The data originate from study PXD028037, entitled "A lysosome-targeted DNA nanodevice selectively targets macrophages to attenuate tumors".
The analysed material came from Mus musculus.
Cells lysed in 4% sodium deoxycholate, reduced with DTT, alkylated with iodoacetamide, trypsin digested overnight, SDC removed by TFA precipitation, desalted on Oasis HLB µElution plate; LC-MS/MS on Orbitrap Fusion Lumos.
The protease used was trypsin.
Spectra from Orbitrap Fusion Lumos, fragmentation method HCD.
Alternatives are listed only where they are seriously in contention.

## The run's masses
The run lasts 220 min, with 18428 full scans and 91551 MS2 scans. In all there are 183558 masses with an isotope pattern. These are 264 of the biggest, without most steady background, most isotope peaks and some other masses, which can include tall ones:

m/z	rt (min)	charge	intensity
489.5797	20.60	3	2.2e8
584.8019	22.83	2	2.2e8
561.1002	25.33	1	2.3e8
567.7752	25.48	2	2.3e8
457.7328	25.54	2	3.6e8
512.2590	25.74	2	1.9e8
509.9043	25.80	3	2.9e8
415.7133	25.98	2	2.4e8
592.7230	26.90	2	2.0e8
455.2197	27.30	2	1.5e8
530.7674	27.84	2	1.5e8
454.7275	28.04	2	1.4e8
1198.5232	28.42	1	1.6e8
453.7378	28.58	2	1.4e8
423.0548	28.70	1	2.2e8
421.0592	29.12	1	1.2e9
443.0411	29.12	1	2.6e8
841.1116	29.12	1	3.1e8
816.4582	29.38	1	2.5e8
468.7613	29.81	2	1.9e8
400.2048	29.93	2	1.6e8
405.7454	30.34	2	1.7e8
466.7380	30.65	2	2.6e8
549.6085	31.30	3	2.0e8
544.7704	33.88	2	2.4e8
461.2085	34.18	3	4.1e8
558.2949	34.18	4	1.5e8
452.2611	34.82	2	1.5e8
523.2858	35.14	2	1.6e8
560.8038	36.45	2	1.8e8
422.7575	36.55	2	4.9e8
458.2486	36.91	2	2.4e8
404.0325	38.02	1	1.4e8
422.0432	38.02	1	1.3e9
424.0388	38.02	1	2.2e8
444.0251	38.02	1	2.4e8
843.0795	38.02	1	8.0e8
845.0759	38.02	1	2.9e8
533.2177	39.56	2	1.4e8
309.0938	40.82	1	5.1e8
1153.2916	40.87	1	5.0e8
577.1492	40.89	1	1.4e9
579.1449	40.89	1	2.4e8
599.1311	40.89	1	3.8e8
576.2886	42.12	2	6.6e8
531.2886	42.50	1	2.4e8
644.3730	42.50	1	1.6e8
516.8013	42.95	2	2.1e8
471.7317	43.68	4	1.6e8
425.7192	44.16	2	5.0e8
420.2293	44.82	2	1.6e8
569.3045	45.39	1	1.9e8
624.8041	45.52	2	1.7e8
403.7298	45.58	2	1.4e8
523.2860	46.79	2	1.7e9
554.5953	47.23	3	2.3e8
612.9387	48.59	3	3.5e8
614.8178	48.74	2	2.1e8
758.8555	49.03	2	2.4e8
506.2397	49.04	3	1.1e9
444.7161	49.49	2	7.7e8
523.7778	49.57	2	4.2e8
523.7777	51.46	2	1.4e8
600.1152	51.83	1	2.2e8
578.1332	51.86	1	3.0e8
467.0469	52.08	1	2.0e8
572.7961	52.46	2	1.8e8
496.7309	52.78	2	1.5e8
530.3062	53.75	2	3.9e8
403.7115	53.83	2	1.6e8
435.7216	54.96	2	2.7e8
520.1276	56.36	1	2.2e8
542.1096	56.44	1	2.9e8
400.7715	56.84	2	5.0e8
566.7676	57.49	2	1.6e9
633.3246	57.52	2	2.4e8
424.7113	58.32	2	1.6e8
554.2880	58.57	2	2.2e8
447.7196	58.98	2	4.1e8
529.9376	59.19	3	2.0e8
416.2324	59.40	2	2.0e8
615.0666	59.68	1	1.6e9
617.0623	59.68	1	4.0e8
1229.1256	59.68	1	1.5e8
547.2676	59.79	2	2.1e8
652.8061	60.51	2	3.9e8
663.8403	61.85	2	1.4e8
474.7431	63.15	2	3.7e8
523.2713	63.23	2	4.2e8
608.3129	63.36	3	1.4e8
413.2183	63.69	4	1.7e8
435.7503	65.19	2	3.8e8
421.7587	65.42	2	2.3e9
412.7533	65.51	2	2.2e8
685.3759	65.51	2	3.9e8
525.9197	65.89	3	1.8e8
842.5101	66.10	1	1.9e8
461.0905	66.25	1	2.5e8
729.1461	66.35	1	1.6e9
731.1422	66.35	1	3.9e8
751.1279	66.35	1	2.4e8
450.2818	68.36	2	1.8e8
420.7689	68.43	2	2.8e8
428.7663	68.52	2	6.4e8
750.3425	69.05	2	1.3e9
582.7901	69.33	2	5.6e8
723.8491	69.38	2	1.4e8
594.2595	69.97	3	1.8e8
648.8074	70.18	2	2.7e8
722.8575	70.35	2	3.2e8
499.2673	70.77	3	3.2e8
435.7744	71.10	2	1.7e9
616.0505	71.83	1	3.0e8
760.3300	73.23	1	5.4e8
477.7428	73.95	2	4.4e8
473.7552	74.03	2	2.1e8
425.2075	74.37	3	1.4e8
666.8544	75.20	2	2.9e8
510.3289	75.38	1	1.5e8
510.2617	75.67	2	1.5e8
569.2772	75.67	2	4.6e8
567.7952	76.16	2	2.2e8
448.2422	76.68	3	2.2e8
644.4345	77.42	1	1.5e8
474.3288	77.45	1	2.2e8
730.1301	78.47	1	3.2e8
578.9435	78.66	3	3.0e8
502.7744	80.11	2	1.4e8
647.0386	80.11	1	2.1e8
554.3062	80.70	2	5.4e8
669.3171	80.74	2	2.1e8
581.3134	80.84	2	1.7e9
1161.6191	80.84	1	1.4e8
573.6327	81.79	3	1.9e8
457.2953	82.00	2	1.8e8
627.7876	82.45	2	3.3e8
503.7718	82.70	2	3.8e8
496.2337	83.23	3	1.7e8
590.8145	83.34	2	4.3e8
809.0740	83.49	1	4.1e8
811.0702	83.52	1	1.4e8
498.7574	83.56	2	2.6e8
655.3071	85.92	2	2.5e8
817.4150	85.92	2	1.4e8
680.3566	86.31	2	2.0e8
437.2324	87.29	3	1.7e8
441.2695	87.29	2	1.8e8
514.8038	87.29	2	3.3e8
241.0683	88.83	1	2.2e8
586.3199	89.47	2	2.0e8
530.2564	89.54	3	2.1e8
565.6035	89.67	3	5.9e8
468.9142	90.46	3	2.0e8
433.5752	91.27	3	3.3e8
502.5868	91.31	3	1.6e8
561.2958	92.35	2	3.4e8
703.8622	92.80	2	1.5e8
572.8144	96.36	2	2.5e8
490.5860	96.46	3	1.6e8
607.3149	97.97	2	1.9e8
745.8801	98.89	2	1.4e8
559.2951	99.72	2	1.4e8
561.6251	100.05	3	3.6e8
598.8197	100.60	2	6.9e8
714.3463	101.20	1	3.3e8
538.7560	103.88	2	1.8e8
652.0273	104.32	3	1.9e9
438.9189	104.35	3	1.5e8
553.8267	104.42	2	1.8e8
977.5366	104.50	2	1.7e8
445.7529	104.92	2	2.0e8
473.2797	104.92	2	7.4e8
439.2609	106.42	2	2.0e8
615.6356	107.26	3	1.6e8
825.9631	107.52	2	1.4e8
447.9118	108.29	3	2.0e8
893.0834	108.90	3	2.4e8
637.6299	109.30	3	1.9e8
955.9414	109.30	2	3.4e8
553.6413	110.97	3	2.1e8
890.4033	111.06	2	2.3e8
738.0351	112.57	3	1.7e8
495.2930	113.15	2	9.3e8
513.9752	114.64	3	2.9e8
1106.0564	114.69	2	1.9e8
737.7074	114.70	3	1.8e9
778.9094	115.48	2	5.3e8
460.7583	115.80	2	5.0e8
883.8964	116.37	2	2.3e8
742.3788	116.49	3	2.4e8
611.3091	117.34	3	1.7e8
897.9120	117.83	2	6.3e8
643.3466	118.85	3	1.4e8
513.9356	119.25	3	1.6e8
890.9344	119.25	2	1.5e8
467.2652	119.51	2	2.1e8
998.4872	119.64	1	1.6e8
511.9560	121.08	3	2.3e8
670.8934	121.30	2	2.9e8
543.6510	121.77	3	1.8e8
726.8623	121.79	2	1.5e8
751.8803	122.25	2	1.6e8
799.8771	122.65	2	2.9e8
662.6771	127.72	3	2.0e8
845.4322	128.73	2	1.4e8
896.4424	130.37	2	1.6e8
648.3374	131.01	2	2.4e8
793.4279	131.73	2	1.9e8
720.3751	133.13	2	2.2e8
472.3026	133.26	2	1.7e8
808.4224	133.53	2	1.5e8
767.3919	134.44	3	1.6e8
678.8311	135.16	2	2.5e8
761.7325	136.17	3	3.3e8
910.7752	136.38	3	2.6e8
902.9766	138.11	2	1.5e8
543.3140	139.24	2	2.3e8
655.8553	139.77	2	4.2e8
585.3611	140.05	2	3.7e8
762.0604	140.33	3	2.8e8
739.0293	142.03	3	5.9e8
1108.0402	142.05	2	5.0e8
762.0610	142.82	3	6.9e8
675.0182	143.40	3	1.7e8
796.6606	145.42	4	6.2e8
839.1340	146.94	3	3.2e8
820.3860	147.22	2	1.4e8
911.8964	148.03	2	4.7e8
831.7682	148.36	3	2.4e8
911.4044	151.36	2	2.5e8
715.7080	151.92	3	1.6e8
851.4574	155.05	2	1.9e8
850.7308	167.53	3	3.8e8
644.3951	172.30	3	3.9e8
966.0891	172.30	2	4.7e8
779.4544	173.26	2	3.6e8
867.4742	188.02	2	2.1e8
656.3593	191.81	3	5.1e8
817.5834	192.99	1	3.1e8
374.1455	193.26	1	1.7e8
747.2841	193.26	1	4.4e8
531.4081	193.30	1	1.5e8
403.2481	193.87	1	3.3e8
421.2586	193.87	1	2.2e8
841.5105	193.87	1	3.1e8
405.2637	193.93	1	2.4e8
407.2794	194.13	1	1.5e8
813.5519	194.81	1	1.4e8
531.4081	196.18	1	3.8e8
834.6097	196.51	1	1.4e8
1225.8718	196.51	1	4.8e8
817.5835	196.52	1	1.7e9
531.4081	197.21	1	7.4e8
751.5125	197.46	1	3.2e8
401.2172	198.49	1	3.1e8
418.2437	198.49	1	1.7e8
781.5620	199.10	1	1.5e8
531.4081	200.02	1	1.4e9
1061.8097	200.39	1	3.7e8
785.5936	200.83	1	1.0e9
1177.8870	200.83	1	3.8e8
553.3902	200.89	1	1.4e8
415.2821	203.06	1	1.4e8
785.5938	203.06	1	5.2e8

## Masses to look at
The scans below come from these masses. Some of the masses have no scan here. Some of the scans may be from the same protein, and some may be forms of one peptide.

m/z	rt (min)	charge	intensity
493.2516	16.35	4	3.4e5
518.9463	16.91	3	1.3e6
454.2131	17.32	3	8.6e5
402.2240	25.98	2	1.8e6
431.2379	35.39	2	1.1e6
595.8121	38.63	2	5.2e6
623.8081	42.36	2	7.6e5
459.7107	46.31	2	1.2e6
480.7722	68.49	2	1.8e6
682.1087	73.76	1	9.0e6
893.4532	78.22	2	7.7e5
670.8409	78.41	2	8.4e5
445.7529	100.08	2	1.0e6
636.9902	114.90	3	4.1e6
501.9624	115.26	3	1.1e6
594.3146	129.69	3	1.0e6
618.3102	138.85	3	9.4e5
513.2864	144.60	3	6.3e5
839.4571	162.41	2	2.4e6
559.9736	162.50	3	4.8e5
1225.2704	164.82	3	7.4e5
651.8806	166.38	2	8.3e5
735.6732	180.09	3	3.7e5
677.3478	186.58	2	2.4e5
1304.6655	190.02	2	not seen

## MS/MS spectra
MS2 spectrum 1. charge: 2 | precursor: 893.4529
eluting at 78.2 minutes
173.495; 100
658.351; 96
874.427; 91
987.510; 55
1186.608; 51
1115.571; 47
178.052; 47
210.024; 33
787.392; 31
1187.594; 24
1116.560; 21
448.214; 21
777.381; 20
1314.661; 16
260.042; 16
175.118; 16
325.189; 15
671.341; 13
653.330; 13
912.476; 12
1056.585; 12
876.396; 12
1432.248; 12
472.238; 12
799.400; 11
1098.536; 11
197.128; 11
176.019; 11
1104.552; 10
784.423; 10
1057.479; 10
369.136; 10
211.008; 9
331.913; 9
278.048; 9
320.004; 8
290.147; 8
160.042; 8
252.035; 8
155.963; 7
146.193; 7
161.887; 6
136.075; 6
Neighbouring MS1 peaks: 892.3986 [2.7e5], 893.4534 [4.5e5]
Peptide: LTQEQAQLSEPLGTDR
How sure: 99%
Peak assignments: y1 at 175.118, b2-H2O at 197.128, y2 at 290.147, b3-H2O at 325.189, y4 at 448.214, b4 at 472.238, b6-H2O at 653.330, y6 at 658.351, b6 at 671.341, y14-H2O²⁺ at 777.381, y7 at 787.392, b7 at 799.400, y8 at 874.427, b8 at 912.476, y9 at 987.510, y10-NH3 at 1098.536, y10 at 1115.571, y11 at 1186.608, y12 at 1314.661

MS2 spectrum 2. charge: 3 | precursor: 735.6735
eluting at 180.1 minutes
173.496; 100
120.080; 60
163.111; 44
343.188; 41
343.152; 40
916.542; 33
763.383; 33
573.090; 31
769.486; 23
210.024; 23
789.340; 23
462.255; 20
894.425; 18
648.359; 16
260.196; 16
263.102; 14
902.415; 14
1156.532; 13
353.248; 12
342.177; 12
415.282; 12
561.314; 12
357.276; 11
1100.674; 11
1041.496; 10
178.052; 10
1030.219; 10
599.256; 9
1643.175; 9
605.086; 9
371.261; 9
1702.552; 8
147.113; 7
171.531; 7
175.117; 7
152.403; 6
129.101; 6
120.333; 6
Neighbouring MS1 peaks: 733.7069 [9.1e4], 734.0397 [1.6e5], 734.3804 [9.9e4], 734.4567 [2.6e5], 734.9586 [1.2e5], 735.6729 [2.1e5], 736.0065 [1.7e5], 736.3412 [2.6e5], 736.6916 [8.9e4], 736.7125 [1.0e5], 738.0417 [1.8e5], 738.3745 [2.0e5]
Peptide: LQQC(+57.02)C(+57.02)VLFDFMDSVSDLK
How sure: 99%
Peak assignments: Imm-F at 120.080, y1-H2O at 129.101, y1 at 147.113, y2 at 260.196, y4 at 462.255, y5 at 561.314, y6 at 648.359, y7 at 763.383, b6 at 789.340, y8 at 894.425, b7 at 902.415, y9 at 1041.496, y10 at 1156.532

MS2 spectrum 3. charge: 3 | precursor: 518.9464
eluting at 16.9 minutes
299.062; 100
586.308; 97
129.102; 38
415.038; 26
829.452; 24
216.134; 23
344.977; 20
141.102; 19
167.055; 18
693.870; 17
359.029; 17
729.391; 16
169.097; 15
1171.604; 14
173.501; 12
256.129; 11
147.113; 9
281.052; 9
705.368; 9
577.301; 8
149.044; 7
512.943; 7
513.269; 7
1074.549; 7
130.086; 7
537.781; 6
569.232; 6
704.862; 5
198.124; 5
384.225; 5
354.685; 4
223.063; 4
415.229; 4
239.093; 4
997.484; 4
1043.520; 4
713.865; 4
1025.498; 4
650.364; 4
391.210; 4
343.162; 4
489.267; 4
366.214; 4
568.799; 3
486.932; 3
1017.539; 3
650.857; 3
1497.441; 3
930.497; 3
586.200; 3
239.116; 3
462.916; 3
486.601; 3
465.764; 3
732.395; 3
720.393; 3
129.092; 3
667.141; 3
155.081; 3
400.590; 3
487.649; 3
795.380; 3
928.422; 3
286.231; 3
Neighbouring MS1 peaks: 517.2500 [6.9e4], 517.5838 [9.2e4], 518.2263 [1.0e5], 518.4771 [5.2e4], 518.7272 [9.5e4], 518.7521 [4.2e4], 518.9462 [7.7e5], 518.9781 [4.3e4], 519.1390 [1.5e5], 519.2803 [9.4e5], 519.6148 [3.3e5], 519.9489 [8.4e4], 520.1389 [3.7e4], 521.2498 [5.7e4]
Peptide: PASKPGSTPSRPSSAK
How sure: 99%
Peak assignments: y1-H2O at 129.102, y1-NH3 at 130.086, a2 at 141.102, y1 at 147.113, internal-PG at 155.081, b2 at 169.097, internal-SK-H2O at 198.124, internal-SK at 216.134, b3 at 256.129, internal-PGST at 343.162, b8-H2O²⁺ at 354.685, b4-H2O at 366.214, b4 at 384.225, y8²⁺ at 415.229, y14³⁺ at 462.916, y5 at 489.267, parent-H2O³⁺ at 512.943, parent-NH3³⁺ at 513.269, y11²⁺ at 537.781, y12-H2O²⁺ at 577.301, y12²⁺ at 586.308, y14²⁺ at 693.870, b15²⁺ at 704.862, b15²⁺ iso1 at 705.368, y15-H2O²⁺ at 720.393, y15²⁺ at 729.391, y7 at 732.395, y8 at 829.452, y9 at 930.497, y10 at 1017.539, y11 at 1074.549, y12 at 1171.604

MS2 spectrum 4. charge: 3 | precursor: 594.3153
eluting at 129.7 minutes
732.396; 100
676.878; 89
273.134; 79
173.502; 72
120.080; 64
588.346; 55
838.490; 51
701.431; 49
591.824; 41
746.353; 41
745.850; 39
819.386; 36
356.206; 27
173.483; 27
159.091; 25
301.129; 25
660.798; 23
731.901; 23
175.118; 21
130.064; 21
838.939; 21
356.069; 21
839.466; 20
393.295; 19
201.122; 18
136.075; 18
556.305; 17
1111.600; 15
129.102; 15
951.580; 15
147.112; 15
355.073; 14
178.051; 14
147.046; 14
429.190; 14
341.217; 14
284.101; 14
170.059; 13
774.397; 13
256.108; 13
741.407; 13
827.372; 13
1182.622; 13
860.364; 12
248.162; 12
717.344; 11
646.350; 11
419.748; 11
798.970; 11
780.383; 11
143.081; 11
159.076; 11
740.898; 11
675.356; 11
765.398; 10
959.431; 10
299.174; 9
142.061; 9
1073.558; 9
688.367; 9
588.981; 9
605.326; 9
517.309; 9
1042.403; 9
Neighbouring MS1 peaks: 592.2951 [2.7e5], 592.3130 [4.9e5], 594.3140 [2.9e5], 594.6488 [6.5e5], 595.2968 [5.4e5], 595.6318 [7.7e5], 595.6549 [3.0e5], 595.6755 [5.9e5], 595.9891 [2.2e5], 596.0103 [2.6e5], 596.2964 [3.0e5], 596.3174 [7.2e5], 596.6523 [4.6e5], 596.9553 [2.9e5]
Peptide: NWQGLAC(+57.02)LHIATLQR
How sure: 99%
Peak assignments: Imm-W at 159.091, y1 at 175.118, a2 at 273.134, b2-NH3 at 284.101, internal-QGL at 299.174, b2 at 301.129, y7²⁺ at 419.748, b3 at 429.190, y4 at 517.309, y9²⁺ at 556.305, y5 at 588.346, y10²⁺ at 591.824, y12²⁺ at 676.878, y6 at 701.431, y13-H2O²⁺ at 731.901, y13-NH3²⁺ at 732.396, y13²⁺ at 740.898, y7 at 838.490, y8 at 951.580, y9 at 1111.600

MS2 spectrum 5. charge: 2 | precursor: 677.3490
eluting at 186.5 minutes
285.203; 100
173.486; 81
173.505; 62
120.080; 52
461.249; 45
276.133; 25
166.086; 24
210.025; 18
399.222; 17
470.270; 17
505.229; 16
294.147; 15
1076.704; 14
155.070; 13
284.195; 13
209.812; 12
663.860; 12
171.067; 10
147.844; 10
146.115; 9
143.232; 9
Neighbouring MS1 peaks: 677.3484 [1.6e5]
Peptide: not identified

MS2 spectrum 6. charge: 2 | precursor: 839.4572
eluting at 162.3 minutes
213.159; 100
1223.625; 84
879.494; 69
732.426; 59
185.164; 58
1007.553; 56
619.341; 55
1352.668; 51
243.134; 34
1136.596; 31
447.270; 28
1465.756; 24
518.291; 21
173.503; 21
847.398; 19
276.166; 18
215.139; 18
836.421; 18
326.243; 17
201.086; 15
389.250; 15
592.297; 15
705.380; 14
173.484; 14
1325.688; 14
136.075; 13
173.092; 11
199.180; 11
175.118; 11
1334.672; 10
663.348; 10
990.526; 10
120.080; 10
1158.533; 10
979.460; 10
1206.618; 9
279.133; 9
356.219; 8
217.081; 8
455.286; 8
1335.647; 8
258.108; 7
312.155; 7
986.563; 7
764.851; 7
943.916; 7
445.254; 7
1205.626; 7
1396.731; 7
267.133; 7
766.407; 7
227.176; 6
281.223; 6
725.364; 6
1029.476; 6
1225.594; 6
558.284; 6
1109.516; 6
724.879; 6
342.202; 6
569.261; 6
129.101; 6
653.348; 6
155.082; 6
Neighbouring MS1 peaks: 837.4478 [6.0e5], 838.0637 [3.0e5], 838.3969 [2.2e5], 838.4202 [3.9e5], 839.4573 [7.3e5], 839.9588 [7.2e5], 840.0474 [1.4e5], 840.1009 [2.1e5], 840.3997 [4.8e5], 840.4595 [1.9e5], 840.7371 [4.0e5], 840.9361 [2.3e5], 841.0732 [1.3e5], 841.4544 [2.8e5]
Peptide: VLLESEQFLTELTR
How sure: 99%
Peak assignments: Imm-F at 120.080, y1 at 175.118, a2 at 185.164, internal-LL-CO at 199.180, b2 at 213.159, internal-LT at 215.139, internal-ES at 217.081, internal-LL at 227.176, internal-LE at 243.134, internal-EQ at 258.108, y2 at 276.166, b3 at 326.243, internal-LLE at 356.219, y3 at 389.250, b4 at 455.286, y4 at 518.291, y5 at 619.341, b6-H2O at 653.348, y6 at 732.426, y7 at 879.494, y8-NH3 at 990.526, y8 at 1007.553, y9 at 1136.596, y10-H2O at 1205.626, y10 at 1223.625, y11-H2O at 1334.672, y11-NH3 at 1335.647, y11 at 1352.668, y12 at 1465.756

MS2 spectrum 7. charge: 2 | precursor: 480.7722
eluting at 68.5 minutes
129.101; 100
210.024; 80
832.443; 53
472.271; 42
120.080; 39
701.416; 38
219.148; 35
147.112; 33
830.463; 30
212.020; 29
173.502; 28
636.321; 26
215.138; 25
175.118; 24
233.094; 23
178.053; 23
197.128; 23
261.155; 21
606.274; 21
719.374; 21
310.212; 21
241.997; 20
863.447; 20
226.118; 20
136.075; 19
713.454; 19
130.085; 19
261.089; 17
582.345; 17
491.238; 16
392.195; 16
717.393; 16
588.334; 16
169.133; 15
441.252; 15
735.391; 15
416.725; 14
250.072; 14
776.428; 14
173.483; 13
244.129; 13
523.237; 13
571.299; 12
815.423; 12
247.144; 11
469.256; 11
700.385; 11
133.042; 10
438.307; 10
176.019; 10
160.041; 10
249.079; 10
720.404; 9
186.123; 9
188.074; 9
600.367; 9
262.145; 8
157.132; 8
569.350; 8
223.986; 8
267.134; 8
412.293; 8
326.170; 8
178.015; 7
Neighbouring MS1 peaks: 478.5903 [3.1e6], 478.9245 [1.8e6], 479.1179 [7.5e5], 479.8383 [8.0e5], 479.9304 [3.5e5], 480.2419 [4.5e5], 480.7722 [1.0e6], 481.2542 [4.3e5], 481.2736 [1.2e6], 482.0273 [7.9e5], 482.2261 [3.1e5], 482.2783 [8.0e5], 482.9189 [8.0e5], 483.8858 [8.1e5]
Peptide: KLLEDTNK
How sure: 55%
Peak assignments: y1-H2O at 129.101, y1-NH3 at 130.085, y1 at 147.112, y2-NH3 at 244.129, y2 at 261.155, y7²⁺ at 416.725, y5 at 606.274, b6 at 700.385, y7-NH3 at 815.423, y7 at 832.443

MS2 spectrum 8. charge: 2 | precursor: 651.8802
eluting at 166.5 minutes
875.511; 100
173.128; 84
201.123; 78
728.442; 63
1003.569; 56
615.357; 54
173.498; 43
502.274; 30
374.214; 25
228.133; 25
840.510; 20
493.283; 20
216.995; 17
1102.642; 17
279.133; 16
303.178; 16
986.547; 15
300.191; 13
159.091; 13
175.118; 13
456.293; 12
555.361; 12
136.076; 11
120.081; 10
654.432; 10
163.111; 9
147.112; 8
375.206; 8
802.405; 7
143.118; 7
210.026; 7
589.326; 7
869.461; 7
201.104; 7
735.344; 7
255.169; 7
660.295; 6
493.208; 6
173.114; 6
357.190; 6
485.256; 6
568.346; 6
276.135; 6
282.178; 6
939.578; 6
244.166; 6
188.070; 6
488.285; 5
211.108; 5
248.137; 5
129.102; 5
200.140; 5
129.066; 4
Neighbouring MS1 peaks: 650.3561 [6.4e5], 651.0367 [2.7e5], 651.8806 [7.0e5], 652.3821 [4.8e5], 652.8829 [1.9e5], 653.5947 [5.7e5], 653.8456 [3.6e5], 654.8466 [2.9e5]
Peptide: SLVQFLLQAGAR
How sure: 99%
Peak assignments: Imm-F at 120.081, internal-AG at 129.066, a2 at 173.128, y1 at 175.118, internal-VQ-CO at 200.140, b2 at 201.123, internal-VQ at 228.133, internal-QF-CO at 248.137, internal-QF at 276.135, b3-H2O at 282.178, b3 at 300.191, y3 at 303.178, y4-NH3 at 357.190, y4 at 374.214, internal-LVQF at 488.285, y5 at 502.274, y6 at 615.357, y7 at 728.442, y8 at 875.511, y9-NH3 at 986.547, y9 at 1003.569, y10 at 1102.642

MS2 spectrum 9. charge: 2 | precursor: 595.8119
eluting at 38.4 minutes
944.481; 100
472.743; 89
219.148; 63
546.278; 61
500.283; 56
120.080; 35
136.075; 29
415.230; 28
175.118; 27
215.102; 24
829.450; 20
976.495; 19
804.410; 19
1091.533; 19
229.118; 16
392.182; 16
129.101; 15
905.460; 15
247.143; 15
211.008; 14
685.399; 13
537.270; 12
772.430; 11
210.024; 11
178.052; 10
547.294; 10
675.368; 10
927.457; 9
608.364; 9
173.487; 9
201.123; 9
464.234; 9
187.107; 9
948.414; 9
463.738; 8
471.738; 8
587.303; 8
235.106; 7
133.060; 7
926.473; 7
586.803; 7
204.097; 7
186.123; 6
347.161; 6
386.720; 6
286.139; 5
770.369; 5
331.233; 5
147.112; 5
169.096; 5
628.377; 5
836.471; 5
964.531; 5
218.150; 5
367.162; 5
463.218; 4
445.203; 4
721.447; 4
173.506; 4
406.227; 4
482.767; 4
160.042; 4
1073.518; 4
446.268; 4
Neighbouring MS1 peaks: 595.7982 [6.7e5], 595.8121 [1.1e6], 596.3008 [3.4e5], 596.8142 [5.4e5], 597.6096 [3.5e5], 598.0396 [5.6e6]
Peptide: none found
Several fragments fit a peptide of similar m/z: VDATEQTDLAK (2+), giving y1 at 147.112, b2 at 215.102, y2 at 218.150, b3 at 286.139, y3 at 331.233, y6 at 675.368, y7 at 804.410, y8 at 905.460, y9 at 976.495

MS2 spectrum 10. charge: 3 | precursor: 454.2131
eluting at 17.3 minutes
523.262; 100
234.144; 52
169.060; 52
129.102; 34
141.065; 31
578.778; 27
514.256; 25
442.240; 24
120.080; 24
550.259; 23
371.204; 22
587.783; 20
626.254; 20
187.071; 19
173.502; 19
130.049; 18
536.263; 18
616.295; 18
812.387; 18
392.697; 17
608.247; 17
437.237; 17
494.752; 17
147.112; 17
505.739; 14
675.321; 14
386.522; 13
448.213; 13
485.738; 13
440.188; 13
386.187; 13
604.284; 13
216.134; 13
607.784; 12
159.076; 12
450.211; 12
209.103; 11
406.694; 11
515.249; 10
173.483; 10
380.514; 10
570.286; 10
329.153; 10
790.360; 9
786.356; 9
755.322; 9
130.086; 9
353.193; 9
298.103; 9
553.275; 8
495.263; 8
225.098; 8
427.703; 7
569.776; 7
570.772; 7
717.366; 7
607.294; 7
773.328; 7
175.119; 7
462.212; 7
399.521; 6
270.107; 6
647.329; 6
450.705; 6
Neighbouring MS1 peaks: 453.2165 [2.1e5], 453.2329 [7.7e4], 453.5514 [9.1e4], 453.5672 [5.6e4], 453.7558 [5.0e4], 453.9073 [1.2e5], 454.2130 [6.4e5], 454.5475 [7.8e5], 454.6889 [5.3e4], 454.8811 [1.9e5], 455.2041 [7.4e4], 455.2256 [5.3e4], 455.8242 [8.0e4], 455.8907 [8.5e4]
Peptide: EGEGDRFQAHSK
How sure: 99%
Peak assignments: Imm-F at 120.080, y1-H2O at 129.102, y1-NH3 at 130.086, y1 at 147.112, a2 at 159.076, b2-H2O at 169.060, b2 at 187.071, internal-AH at 209.103, y2-H2O at 216.134, internal-HS at 225.098, y2 at 234.144, b3-H2O at 298.103, y3-H2O at 353.193, y3 at 371.204, y7²⁺ at 437.237, y4 at 442.240, parent-H2O³⁺ at 448.213, y8²⁺ at 494.752, y9-H2O²⁺ at 514.256, y9²⁺ at 523.262, y5-NH3 at 553.275, y10-H2O²⁺ at 578.778, y10²⁺ at 587.783, y11-H2O²⁺ at 607.294, y11-NH3²⁺ at 607.784, y11²⁺ at 616.295, b6-H2O at 626.254, y6 at 717.366, b7-H2O at 773.328

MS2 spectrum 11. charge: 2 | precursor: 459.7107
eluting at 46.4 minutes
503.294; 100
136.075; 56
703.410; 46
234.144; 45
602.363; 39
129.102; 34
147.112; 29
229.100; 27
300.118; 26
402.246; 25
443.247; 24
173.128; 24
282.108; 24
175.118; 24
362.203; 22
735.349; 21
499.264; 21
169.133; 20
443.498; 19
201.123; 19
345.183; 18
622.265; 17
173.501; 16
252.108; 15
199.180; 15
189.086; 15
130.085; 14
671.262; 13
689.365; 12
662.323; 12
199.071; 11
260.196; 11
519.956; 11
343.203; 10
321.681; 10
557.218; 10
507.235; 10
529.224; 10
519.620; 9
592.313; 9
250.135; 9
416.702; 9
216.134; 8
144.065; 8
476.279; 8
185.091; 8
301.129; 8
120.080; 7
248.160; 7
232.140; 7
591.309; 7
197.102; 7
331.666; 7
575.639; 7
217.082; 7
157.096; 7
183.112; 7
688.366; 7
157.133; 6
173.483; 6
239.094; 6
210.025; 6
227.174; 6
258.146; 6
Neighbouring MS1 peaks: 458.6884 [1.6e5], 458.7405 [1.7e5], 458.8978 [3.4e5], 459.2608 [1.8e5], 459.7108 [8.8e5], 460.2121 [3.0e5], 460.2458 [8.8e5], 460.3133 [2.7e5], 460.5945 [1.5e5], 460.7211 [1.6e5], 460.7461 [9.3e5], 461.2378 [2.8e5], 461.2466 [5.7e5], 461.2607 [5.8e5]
Peptide: C(+39.99)LYHNTK
How sure: 75%
Peak assignments: y1-H2O at 129.102, y1-NH3 at 130.085, Imm-Y at 136.075, y1 at 147.112, a2 at 229.100, y2 at 248.160, y4²⁺ at 250.135, y5²⁺ at 331.666, y3 at 362.203, y4 at 499.264, a4 at 529.224, b4 at 557.218, y5 at 662.323, b5 at 671.262

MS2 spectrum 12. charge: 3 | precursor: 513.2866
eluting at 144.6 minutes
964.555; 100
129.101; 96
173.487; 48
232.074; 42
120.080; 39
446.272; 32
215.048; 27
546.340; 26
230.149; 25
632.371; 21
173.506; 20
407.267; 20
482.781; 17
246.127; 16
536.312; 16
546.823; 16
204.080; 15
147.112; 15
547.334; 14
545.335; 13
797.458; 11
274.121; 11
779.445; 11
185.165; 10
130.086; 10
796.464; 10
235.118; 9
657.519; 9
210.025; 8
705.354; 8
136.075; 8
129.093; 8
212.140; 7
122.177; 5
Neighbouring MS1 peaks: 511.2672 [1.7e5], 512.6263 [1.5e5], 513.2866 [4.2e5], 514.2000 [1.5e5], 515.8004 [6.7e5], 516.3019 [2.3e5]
Peptide: AC(+57.02)LTKPAFLEFLK
How sure: 99%
Peak assignments: Imm-F at 120.080, y1-H2O at 129.101, y1-NH3 at 130.086, y1 at 147.112, a2 at 204.080, internal-TK-H2O at 212.140, internal-TK at 230.149, b2 at 232.074, internal-C(+57.02)L-CO at 246.127, internal-C(+57.02)L at 274.121, y3 at 407.267, y8²⁺ at 482.781, y4 at 536.312, y9²⁺ at 546.823, y5-NH3 at 632.371, y6-NH3 at 779.445, y6 at 796.464, y8 at 964.555

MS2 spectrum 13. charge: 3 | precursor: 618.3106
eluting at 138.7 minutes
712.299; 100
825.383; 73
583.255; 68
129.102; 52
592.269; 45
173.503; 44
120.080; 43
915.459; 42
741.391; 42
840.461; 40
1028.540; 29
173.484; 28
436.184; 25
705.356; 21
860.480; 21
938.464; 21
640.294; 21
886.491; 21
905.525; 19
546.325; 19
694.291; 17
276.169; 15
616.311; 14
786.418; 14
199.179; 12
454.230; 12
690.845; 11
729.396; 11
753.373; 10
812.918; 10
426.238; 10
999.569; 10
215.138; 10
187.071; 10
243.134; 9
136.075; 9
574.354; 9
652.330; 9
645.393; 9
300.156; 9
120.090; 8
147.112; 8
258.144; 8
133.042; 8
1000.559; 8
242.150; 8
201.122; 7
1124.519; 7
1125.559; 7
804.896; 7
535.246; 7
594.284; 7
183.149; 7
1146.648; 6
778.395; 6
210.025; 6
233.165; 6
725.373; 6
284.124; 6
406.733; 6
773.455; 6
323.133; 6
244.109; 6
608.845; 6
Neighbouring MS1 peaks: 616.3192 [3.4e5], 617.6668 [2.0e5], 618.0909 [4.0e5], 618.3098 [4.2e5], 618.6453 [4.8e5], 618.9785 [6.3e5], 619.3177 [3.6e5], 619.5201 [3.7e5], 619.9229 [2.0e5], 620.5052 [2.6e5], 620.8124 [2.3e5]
Peptide: FKPDAGLGELIEFC(+57.02)EK
How sure: 99%
Peak assignments: Imm-F at 120.080, y1-H2O at 129.102, Imm-C(cam) at 133.042, y1 at 147.112, internal-DA at 187.071, internal-EL-CO at 215.138, internal-AGL at 242.150, internal-EL at 243.134, y2-H2O at 258.144, b2 at 276.169, internal-PDA at 284.124, internal-LGE at 300.156, y3 at 436.184, internal-PDAGL at 454.230, y4 at 583.255, b6 at 616.311, y5-H2O at 694.291, y5 at 712.299, b7 at 729.396, b8 at 786.418, y6 at 825.383, b9 at 915.459, y7 at 938.464, b10 at 1028.540, y9 at 1124.519

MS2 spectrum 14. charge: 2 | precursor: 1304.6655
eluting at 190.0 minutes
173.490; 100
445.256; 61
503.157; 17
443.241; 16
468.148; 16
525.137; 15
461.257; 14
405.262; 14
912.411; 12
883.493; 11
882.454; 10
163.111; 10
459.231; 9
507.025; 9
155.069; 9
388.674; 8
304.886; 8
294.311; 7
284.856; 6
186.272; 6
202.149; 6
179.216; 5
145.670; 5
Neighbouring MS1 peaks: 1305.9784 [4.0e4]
Peptide: unassigned

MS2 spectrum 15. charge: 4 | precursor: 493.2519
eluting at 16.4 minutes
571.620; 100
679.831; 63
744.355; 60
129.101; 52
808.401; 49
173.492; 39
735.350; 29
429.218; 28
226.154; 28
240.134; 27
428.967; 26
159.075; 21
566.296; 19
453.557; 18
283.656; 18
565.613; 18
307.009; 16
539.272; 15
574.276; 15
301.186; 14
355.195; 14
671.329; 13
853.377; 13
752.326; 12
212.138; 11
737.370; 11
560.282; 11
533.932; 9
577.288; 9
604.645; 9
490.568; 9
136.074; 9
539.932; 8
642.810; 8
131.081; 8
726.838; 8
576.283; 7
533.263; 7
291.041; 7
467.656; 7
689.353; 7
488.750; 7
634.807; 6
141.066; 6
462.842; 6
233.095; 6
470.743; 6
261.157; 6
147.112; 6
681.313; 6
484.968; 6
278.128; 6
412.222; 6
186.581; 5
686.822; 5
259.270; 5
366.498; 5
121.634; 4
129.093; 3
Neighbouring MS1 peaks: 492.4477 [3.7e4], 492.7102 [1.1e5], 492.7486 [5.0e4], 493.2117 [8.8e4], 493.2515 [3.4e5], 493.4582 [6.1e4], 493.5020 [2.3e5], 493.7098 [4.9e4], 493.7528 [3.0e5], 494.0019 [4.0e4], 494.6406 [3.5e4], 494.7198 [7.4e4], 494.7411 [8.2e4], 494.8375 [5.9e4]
Peptide: GTVPKEPSREEGHHQGPK
How sure: 99%
Peak assignments: y1-H2O at 129.101, a2 at 131.081, b2-H2O at 141.066, y1 at 147.112, b2 at 159.075, y2-H2O at 226.154, b3-H2O at 240.134, y5²⁺ at 283.656, y3 at 301.186, b4 at 355.195, y4-NH3 at 412.222, y15⁴⁺ at 428.967, y15⁴⁺ iso1 at 429.218, y12³⁺ at 453.557, parent-H2O⁴⁺ at 488.750, y14³⁺ at 539.272, y5 at 566.296, y15³⁺ at 571.620, b16³⁺ at 576.283, y16³⁺ at 604.645, y12-NH3²⁺ at 671.329, y12²⁺ at 679.831, y13-H2O²⁺ at 735.350, y13²⁺ at 744.355, y14²⁺ at 808.401

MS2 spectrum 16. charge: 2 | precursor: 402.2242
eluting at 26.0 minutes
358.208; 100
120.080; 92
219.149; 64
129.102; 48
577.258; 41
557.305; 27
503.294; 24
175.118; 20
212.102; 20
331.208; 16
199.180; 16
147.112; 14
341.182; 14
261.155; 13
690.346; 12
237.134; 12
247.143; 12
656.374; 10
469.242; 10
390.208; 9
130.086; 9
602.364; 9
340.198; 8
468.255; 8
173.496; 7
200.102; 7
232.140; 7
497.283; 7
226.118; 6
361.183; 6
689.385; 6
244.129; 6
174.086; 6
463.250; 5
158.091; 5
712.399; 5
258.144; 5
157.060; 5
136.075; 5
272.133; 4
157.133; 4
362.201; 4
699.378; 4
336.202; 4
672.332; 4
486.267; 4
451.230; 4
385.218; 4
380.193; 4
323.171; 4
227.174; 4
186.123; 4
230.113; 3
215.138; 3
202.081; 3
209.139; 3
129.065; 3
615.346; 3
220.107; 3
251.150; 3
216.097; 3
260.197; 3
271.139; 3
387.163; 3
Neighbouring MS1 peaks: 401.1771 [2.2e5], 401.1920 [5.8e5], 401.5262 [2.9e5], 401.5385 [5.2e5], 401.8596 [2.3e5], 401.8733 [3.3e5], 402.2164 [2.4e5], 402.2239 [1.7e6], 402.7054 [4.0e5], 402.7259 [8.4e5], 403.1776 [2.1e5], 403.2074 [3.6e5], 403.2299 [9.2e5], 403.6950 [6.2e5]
Peptide: FVAQPNK
How sure: 99%
Peak assignments: Imm-F at 120.080, y1-H2O at 129.102, y1-NH3 at 130.086, y1 at 147.112, internal-AQ at 200.102, internal-PN at 212.102, a2 at 219.149, internal-QP at 226.118, y2-NH3 at 244.129, b2 at 247.143, y2 at 261.155, y3-H2O at 340.198, y3-NH3 at 341.182, y3 at 358.208, y4-H2O at 468.255, y4-NH3 at 469.242, y4 at 486.267, y5 at 557.305, y6 at 656.374

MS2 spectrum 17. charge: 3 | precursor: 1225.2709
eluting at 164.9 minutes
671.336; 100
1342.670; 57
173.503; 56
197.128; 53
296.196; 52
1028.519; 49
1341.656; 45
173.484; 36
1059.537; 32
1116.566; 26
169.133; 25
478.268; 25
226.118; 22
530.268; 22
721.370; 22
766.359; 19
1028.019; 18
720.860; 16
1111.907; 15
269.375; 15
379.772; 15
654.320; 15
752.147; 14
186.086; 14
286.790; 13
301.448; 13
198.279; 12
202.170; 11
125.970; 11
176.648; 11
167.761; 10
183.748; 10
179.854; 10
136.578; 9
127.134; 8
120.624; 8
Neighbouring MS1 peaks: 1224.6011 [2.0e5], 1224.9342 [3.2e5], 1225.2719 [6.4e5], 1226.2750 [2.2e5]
Peptide: GQTEPDPAQDIELELDGQPVVVPQGPPVQC(+57.02)PSFK picked at isotope +2
How sure: 60%
Peak assignments: b2 at 186.086, internal-PVV at 296.196, y4 at 478.268, y9²⁺ at 530.268, y12²⁺ at 671.336, y13²⁺ at 720.860, y6 at 766.359, y9 at 1059.537, y10 at 1116.566, y12 at 1341.656, y12 iso1 at 1342.670

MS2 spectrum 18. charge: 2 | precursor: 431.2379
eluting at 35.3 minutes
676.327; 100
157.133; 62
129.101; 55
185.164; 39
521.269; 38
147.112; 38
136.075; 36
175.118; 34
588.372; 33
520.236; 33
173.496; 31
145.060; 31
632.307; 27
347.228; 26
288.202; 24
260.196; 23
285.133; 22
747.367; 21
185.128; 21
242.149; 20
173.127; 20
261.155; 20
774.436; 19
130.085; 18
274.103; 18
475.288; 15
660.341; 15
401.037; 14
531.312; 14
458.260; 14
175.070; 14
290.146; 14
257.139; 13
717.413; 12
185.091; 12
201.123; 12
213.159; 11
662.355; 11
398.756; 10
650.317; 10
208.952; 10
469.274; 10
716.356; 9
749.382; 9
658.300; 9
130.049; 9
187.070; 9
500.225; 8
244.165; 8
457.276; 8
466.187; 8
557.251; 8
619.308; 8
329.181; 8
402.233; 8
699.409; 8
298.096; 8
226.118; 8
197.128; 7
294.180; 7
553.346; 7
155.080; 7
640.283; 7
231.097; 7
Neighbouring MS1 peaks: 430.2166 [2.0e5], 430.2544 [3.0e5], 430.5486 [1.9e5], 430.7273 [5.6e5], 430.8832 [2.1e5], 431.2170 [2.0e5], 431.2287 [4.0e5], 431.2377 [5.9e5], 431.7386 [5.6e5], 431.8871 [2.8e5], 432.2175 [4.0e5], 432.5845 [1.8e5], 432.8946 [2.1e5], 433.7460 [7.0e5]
Peptide: SGEIQSLK
How sure: 99%
Peak assignments: y1-H2O at 129.101, y1-NH3 at 130.085, b2 at 145.060, y1 at 147.112, y2 at 260.196, b3 at 274.103, internal-IQS at 329.181, y3 at 347.228, y4-H2O at 457.276, y4-NH3 at 458.260, y4 at 475.288, y5 at 588.372, y6-H2O at 699.409, y6 at 717.413, y7 at 774.436
Apparently also in the isolation window: ALGVTEDR (2+), giving y1 at 175.118, b2 at 185.128, b3 at 242.149, y2 at 290.146, y4 at 520.236, y5 at 619.308, y6 at 676.327

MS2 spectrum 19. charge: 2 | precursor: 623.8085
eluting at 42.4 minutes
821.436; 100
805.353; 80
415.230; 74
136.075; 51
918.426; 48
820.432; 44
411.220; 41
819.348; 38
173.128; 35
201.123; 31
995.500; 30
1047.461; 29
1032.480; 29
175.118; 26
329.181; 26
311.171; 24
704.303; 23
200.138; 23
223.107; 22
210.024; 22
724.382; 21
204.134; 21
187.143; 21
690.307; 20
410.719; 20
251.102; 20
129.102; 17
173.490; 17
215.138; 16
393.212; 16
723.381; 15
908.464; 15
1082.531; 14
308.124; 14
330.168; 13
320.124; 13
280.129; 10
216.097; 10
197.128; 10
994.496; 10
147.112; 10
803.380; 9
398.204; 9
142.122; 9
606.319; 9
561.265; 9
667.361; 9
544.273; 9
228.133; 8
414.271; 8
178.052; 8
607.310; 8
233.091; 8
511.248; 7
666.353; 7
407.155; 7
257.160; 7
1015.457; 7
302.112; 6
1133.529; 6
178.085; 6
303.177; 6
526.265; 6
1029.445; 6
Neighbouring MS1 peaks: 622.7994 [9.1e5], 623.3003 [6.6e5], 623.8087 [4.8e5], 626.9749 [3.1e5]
Peptide: LTNITC(+57.02)EPGNK
How sure: 99%
Peak assignments: y1-H2O at 129.102, y1 at 147.112, a2 at 187.143, b2-H2O at 197.128, b2 at 215.138, b3-H2O at 311.171, b3 at 329.181, y4-NH3 at 398.204, y4 at 415.230, y5-H2O at 526.265, y5 at 544.273, y6 at 704.303, y7 at 805.353, y8 at 918.426, y9-NH3 at 1015.457, y9 at 1032.480, y10 at 1133.529
Apparently also in the isolation window: SLEVEEEEQR (2+), giving y1 at 175.118, b2 at 201.123, y2 at 303.177, b3 at 330.168, y4 at 561.265, y5 at 690.307, y6 at 819.348, y8 at 1047.461

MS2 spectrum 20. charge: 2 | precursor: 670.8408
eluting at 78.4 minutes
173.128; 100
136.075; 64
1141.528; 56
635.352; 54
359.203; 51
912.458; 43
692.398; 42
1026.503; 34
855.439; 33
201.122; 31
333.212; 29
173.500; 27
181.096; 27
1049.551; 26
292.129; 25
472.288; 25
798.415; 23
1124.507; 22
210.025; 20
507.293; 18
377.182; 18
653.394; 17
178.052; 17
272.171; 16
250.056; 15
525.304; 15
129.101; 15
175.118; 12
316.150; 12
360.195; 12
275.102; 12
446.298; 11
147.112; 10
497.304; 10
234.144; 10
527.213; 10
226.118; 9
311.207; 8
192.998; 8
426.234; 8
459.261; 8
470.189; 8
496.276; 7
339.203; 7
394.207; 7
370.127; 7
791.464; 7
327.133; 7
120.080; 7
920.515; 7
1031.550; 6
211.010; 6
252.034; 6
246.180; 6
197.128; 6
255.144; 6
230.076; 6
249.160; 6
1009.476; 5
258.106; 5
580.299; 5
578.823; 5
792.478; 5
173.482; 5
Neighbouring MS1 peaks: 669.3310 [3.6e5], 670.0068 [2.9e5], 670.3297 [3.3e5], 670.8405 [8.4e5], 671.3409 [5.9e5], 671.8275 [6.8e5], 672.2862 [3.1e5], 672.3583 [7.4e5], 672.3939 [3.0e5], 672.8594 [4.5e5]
Peptide: YQEEVPVYVSK
How sure: 99%
Peak assignments: y1-H2O at 129.101, Imm-Y at 136.075, y1 at 147.112, y2 at 234.144, b2-NH3 at 275.102, b2 at 292.129, y3 at 333.212, internal-VPVY at 459.261, y4 at 496.276, y10-H2O²⁺ at 580.299, y6 at 692.398, y7 at 791.464, y8 at 920.515, y9 at 1049.551
Apparently also in the isolation window: SLDNGGYYISPR (2+), giving y1 at 175.118, b2 at 201.122, y2 at 272.171, b3 at 316.150, y3 at 359.203, y4 at 472.288, y5 at 635.352, y6 at 798.415, y7 at 855.439, y8 at 912.458, y9 at 1026.503, y10 at 1141.528

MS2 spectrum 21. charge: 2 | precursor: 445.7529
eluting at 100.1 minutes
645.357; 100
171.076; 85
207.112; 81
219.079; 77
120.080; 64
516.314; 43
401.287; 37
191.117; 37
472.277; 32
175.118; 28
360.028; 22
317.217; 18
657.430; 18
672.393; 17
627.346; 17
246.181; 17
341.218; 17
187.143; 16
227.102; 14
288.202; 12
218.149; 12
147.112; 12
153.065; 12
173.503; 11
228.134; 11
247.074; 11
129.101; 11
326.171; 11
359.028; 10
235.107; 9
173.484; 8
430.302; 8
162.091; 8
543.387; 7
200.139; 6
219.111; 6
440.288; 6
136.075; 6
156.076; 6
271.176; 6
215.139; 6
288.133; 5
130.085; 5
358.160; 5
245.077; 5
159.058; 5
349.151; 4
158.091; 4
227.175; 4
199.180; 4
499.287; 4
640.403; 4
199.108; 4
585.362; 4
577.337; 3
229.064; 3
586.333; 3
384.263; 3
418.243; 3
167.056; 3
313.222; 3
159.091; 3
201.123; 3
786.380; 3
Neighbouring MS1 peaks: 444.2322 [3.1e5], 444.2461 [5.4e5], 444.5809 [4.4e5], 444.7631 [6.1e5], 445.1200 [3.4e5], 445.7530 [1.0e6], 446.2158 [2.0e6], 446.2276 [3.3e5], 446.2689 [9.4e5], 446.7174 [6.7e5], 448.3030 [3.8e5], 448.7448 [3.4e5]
Peptide: AFSLPEVK
How sure: 98%
Peak assignments: Imm-F at 120.080, y1-H2O at 129.101, y1-NH3 at 130.085, y1 at 147.112, a2 at 191.117, b2 at 219.111, y2 at 246.181, b3-H2O at 288.133, y4 at 472.277, y5 at 585.362, y6 at 672.393

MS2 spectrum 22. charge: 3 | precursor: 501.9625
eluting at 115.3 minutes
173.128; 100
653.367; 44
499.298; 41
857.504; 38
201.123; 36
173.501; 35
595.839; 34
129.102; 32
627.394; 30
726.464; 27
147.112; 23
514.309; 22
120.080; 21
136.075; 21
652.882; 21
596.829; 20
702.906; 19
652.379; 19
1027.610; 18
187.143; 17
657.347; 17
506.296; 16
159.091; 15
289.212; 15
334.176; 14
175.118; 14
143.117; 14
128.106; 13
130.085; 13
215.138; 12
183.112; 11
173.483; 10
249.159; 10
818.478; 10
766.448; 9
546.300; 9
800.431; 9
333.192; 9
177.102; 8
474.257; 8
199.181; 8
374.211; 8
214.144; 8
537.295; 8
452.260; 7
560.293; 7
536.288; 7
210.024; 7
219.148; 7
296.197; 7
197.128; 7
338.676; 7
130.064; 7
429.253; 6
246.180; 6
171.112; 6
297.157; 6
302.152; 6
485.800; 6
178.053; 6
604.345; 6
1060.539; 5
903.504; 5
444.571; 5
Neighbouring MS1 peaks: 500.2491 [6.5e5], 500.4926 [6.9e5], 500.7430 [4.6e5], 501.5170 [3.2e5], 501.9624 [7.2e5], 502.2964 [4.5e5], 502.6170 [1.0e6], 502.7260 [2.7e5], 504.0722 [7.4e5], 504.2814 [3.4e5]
Peptide: VTLYGLMVKPVQR
How sure: 99%
Peak assignments: Imm-Y at 136.075, internal-GL-CO at 143.117, internal-GL at 171.112, a2 at 173.128, y1 at 175.118, b2-H2O at 183.112, internal-TL-CO at 187.143, internal-PV at 197.128, b2 at 201.123, internal-TL at 215.138, b3-H2O at 296.197, internal-GLM at 302.152, internal-LYG at 334.176, y7²⁺ at 429.253, y8²⁺ at 485.800, y4 at 499.298, y9²⁺ at 514.309, y10²⁺ at 595.839, y5 at 627.394, y11²⁺ at 652.379, y11²⁺ iso1 at 652.882, y12²⁺ at 702.906, y6 at 726.464, y7 at 857.504, y9 at 1027.610

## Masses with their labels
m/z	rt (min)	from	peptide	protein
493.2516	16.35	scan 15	GTVPKEPSREEGHHQGPK	Ifi207
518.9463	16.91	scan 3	PASKPGSTPSRPSSAK	Mapre2
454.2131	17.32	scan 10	EGEGDRFQAHSK	Parp3
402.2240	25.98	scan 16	FVAQPNK	Parp3
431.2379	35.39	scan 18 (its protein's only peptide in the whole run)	SGEIQSLK	Small secreted protein interferon-induced (Q3U6J0) (rests on one peptide)
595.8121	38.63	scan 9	not assigned	-
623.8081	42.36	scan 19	LTNITC(+57.02)EPGNK	Ifi207
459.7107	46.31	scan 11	C(+39.99)LYHNTK (uncertain)	Wdr26, if the peptide is right
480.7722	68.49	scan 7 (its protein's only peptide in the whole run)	KLLEDTNK (uncertain)	Arap2, if the peptide is right (rests on one peptide)
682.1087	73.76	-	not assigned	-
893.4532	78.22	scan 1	LTQEQAQLSEPLGTDR	Ifi207
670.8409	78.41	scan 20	YQEEVPVYVSK	Zw10
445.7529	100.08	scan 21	AFSLPEVK	Ifi207
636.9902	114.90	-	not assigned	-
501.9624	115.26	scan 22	VTLYGLMVKPVQR	Arhgef10l
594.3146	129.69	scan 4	NWQGLAC(+57.02)LHIATLQR	Nfkbie
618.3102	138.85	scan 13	FKPDAGLGELIEFC(+57.02)EK	Ifi207
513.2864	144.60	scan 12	AC(+57.02)LTKPAFLEFLK	Arhgef10l
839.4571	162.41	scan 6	VLLESEQFLTELTR	Srp14
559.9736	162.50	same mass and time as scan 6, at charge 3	VLLESEQFLTELTR	Srp14
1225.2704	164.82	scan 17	GQTEPDPAQDIELELDGQPVVVPQGPPVQC(+57.02)PSFK picked at isotope +2 (uncertain)	Parp3, if the peptide is right
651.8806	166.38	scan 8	SLVQFLLQAGAR	Nfkbie
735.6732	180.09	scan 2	LQQC(+57.02)C(+57.02)VLFDFMDSVSDLK	Ppp2r5a
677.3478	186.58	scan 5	not assigned	-
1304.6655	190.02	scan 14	not assigned	-

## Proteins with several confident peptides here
- Scans 1, 13, 15, 19 and 21: 5 peptides of Interferon activated gene 207 (Ifi207, E9Q3L4). These scans cover residues 56-71, 178-193, 546-553, 775-792 and 936-946 of its 978 residues.
- Scans 4 and 8: 2 peptides of NF-kappa-B inhibitor epsilon (Nfkbie, O54910). These scans cover residues 231-245 and 282-293 of its 364 residues.
- Scans 10 and 16: 2 peptides of Protein mono-ADP-ribosyltransferase PARP3 (Parp3, Q3ULW8). These scans cover residues 140-146 and 364-375 of its 533 residues. Scan 17 may belong here too.
- Scans 12 and 22: 2 peptides of Rho guanine nucleotide exchange factor 10-like protein (Arhgef10l, A2AWP8). These scans cover residues 425-437 and 447-459 of its 1280 residues.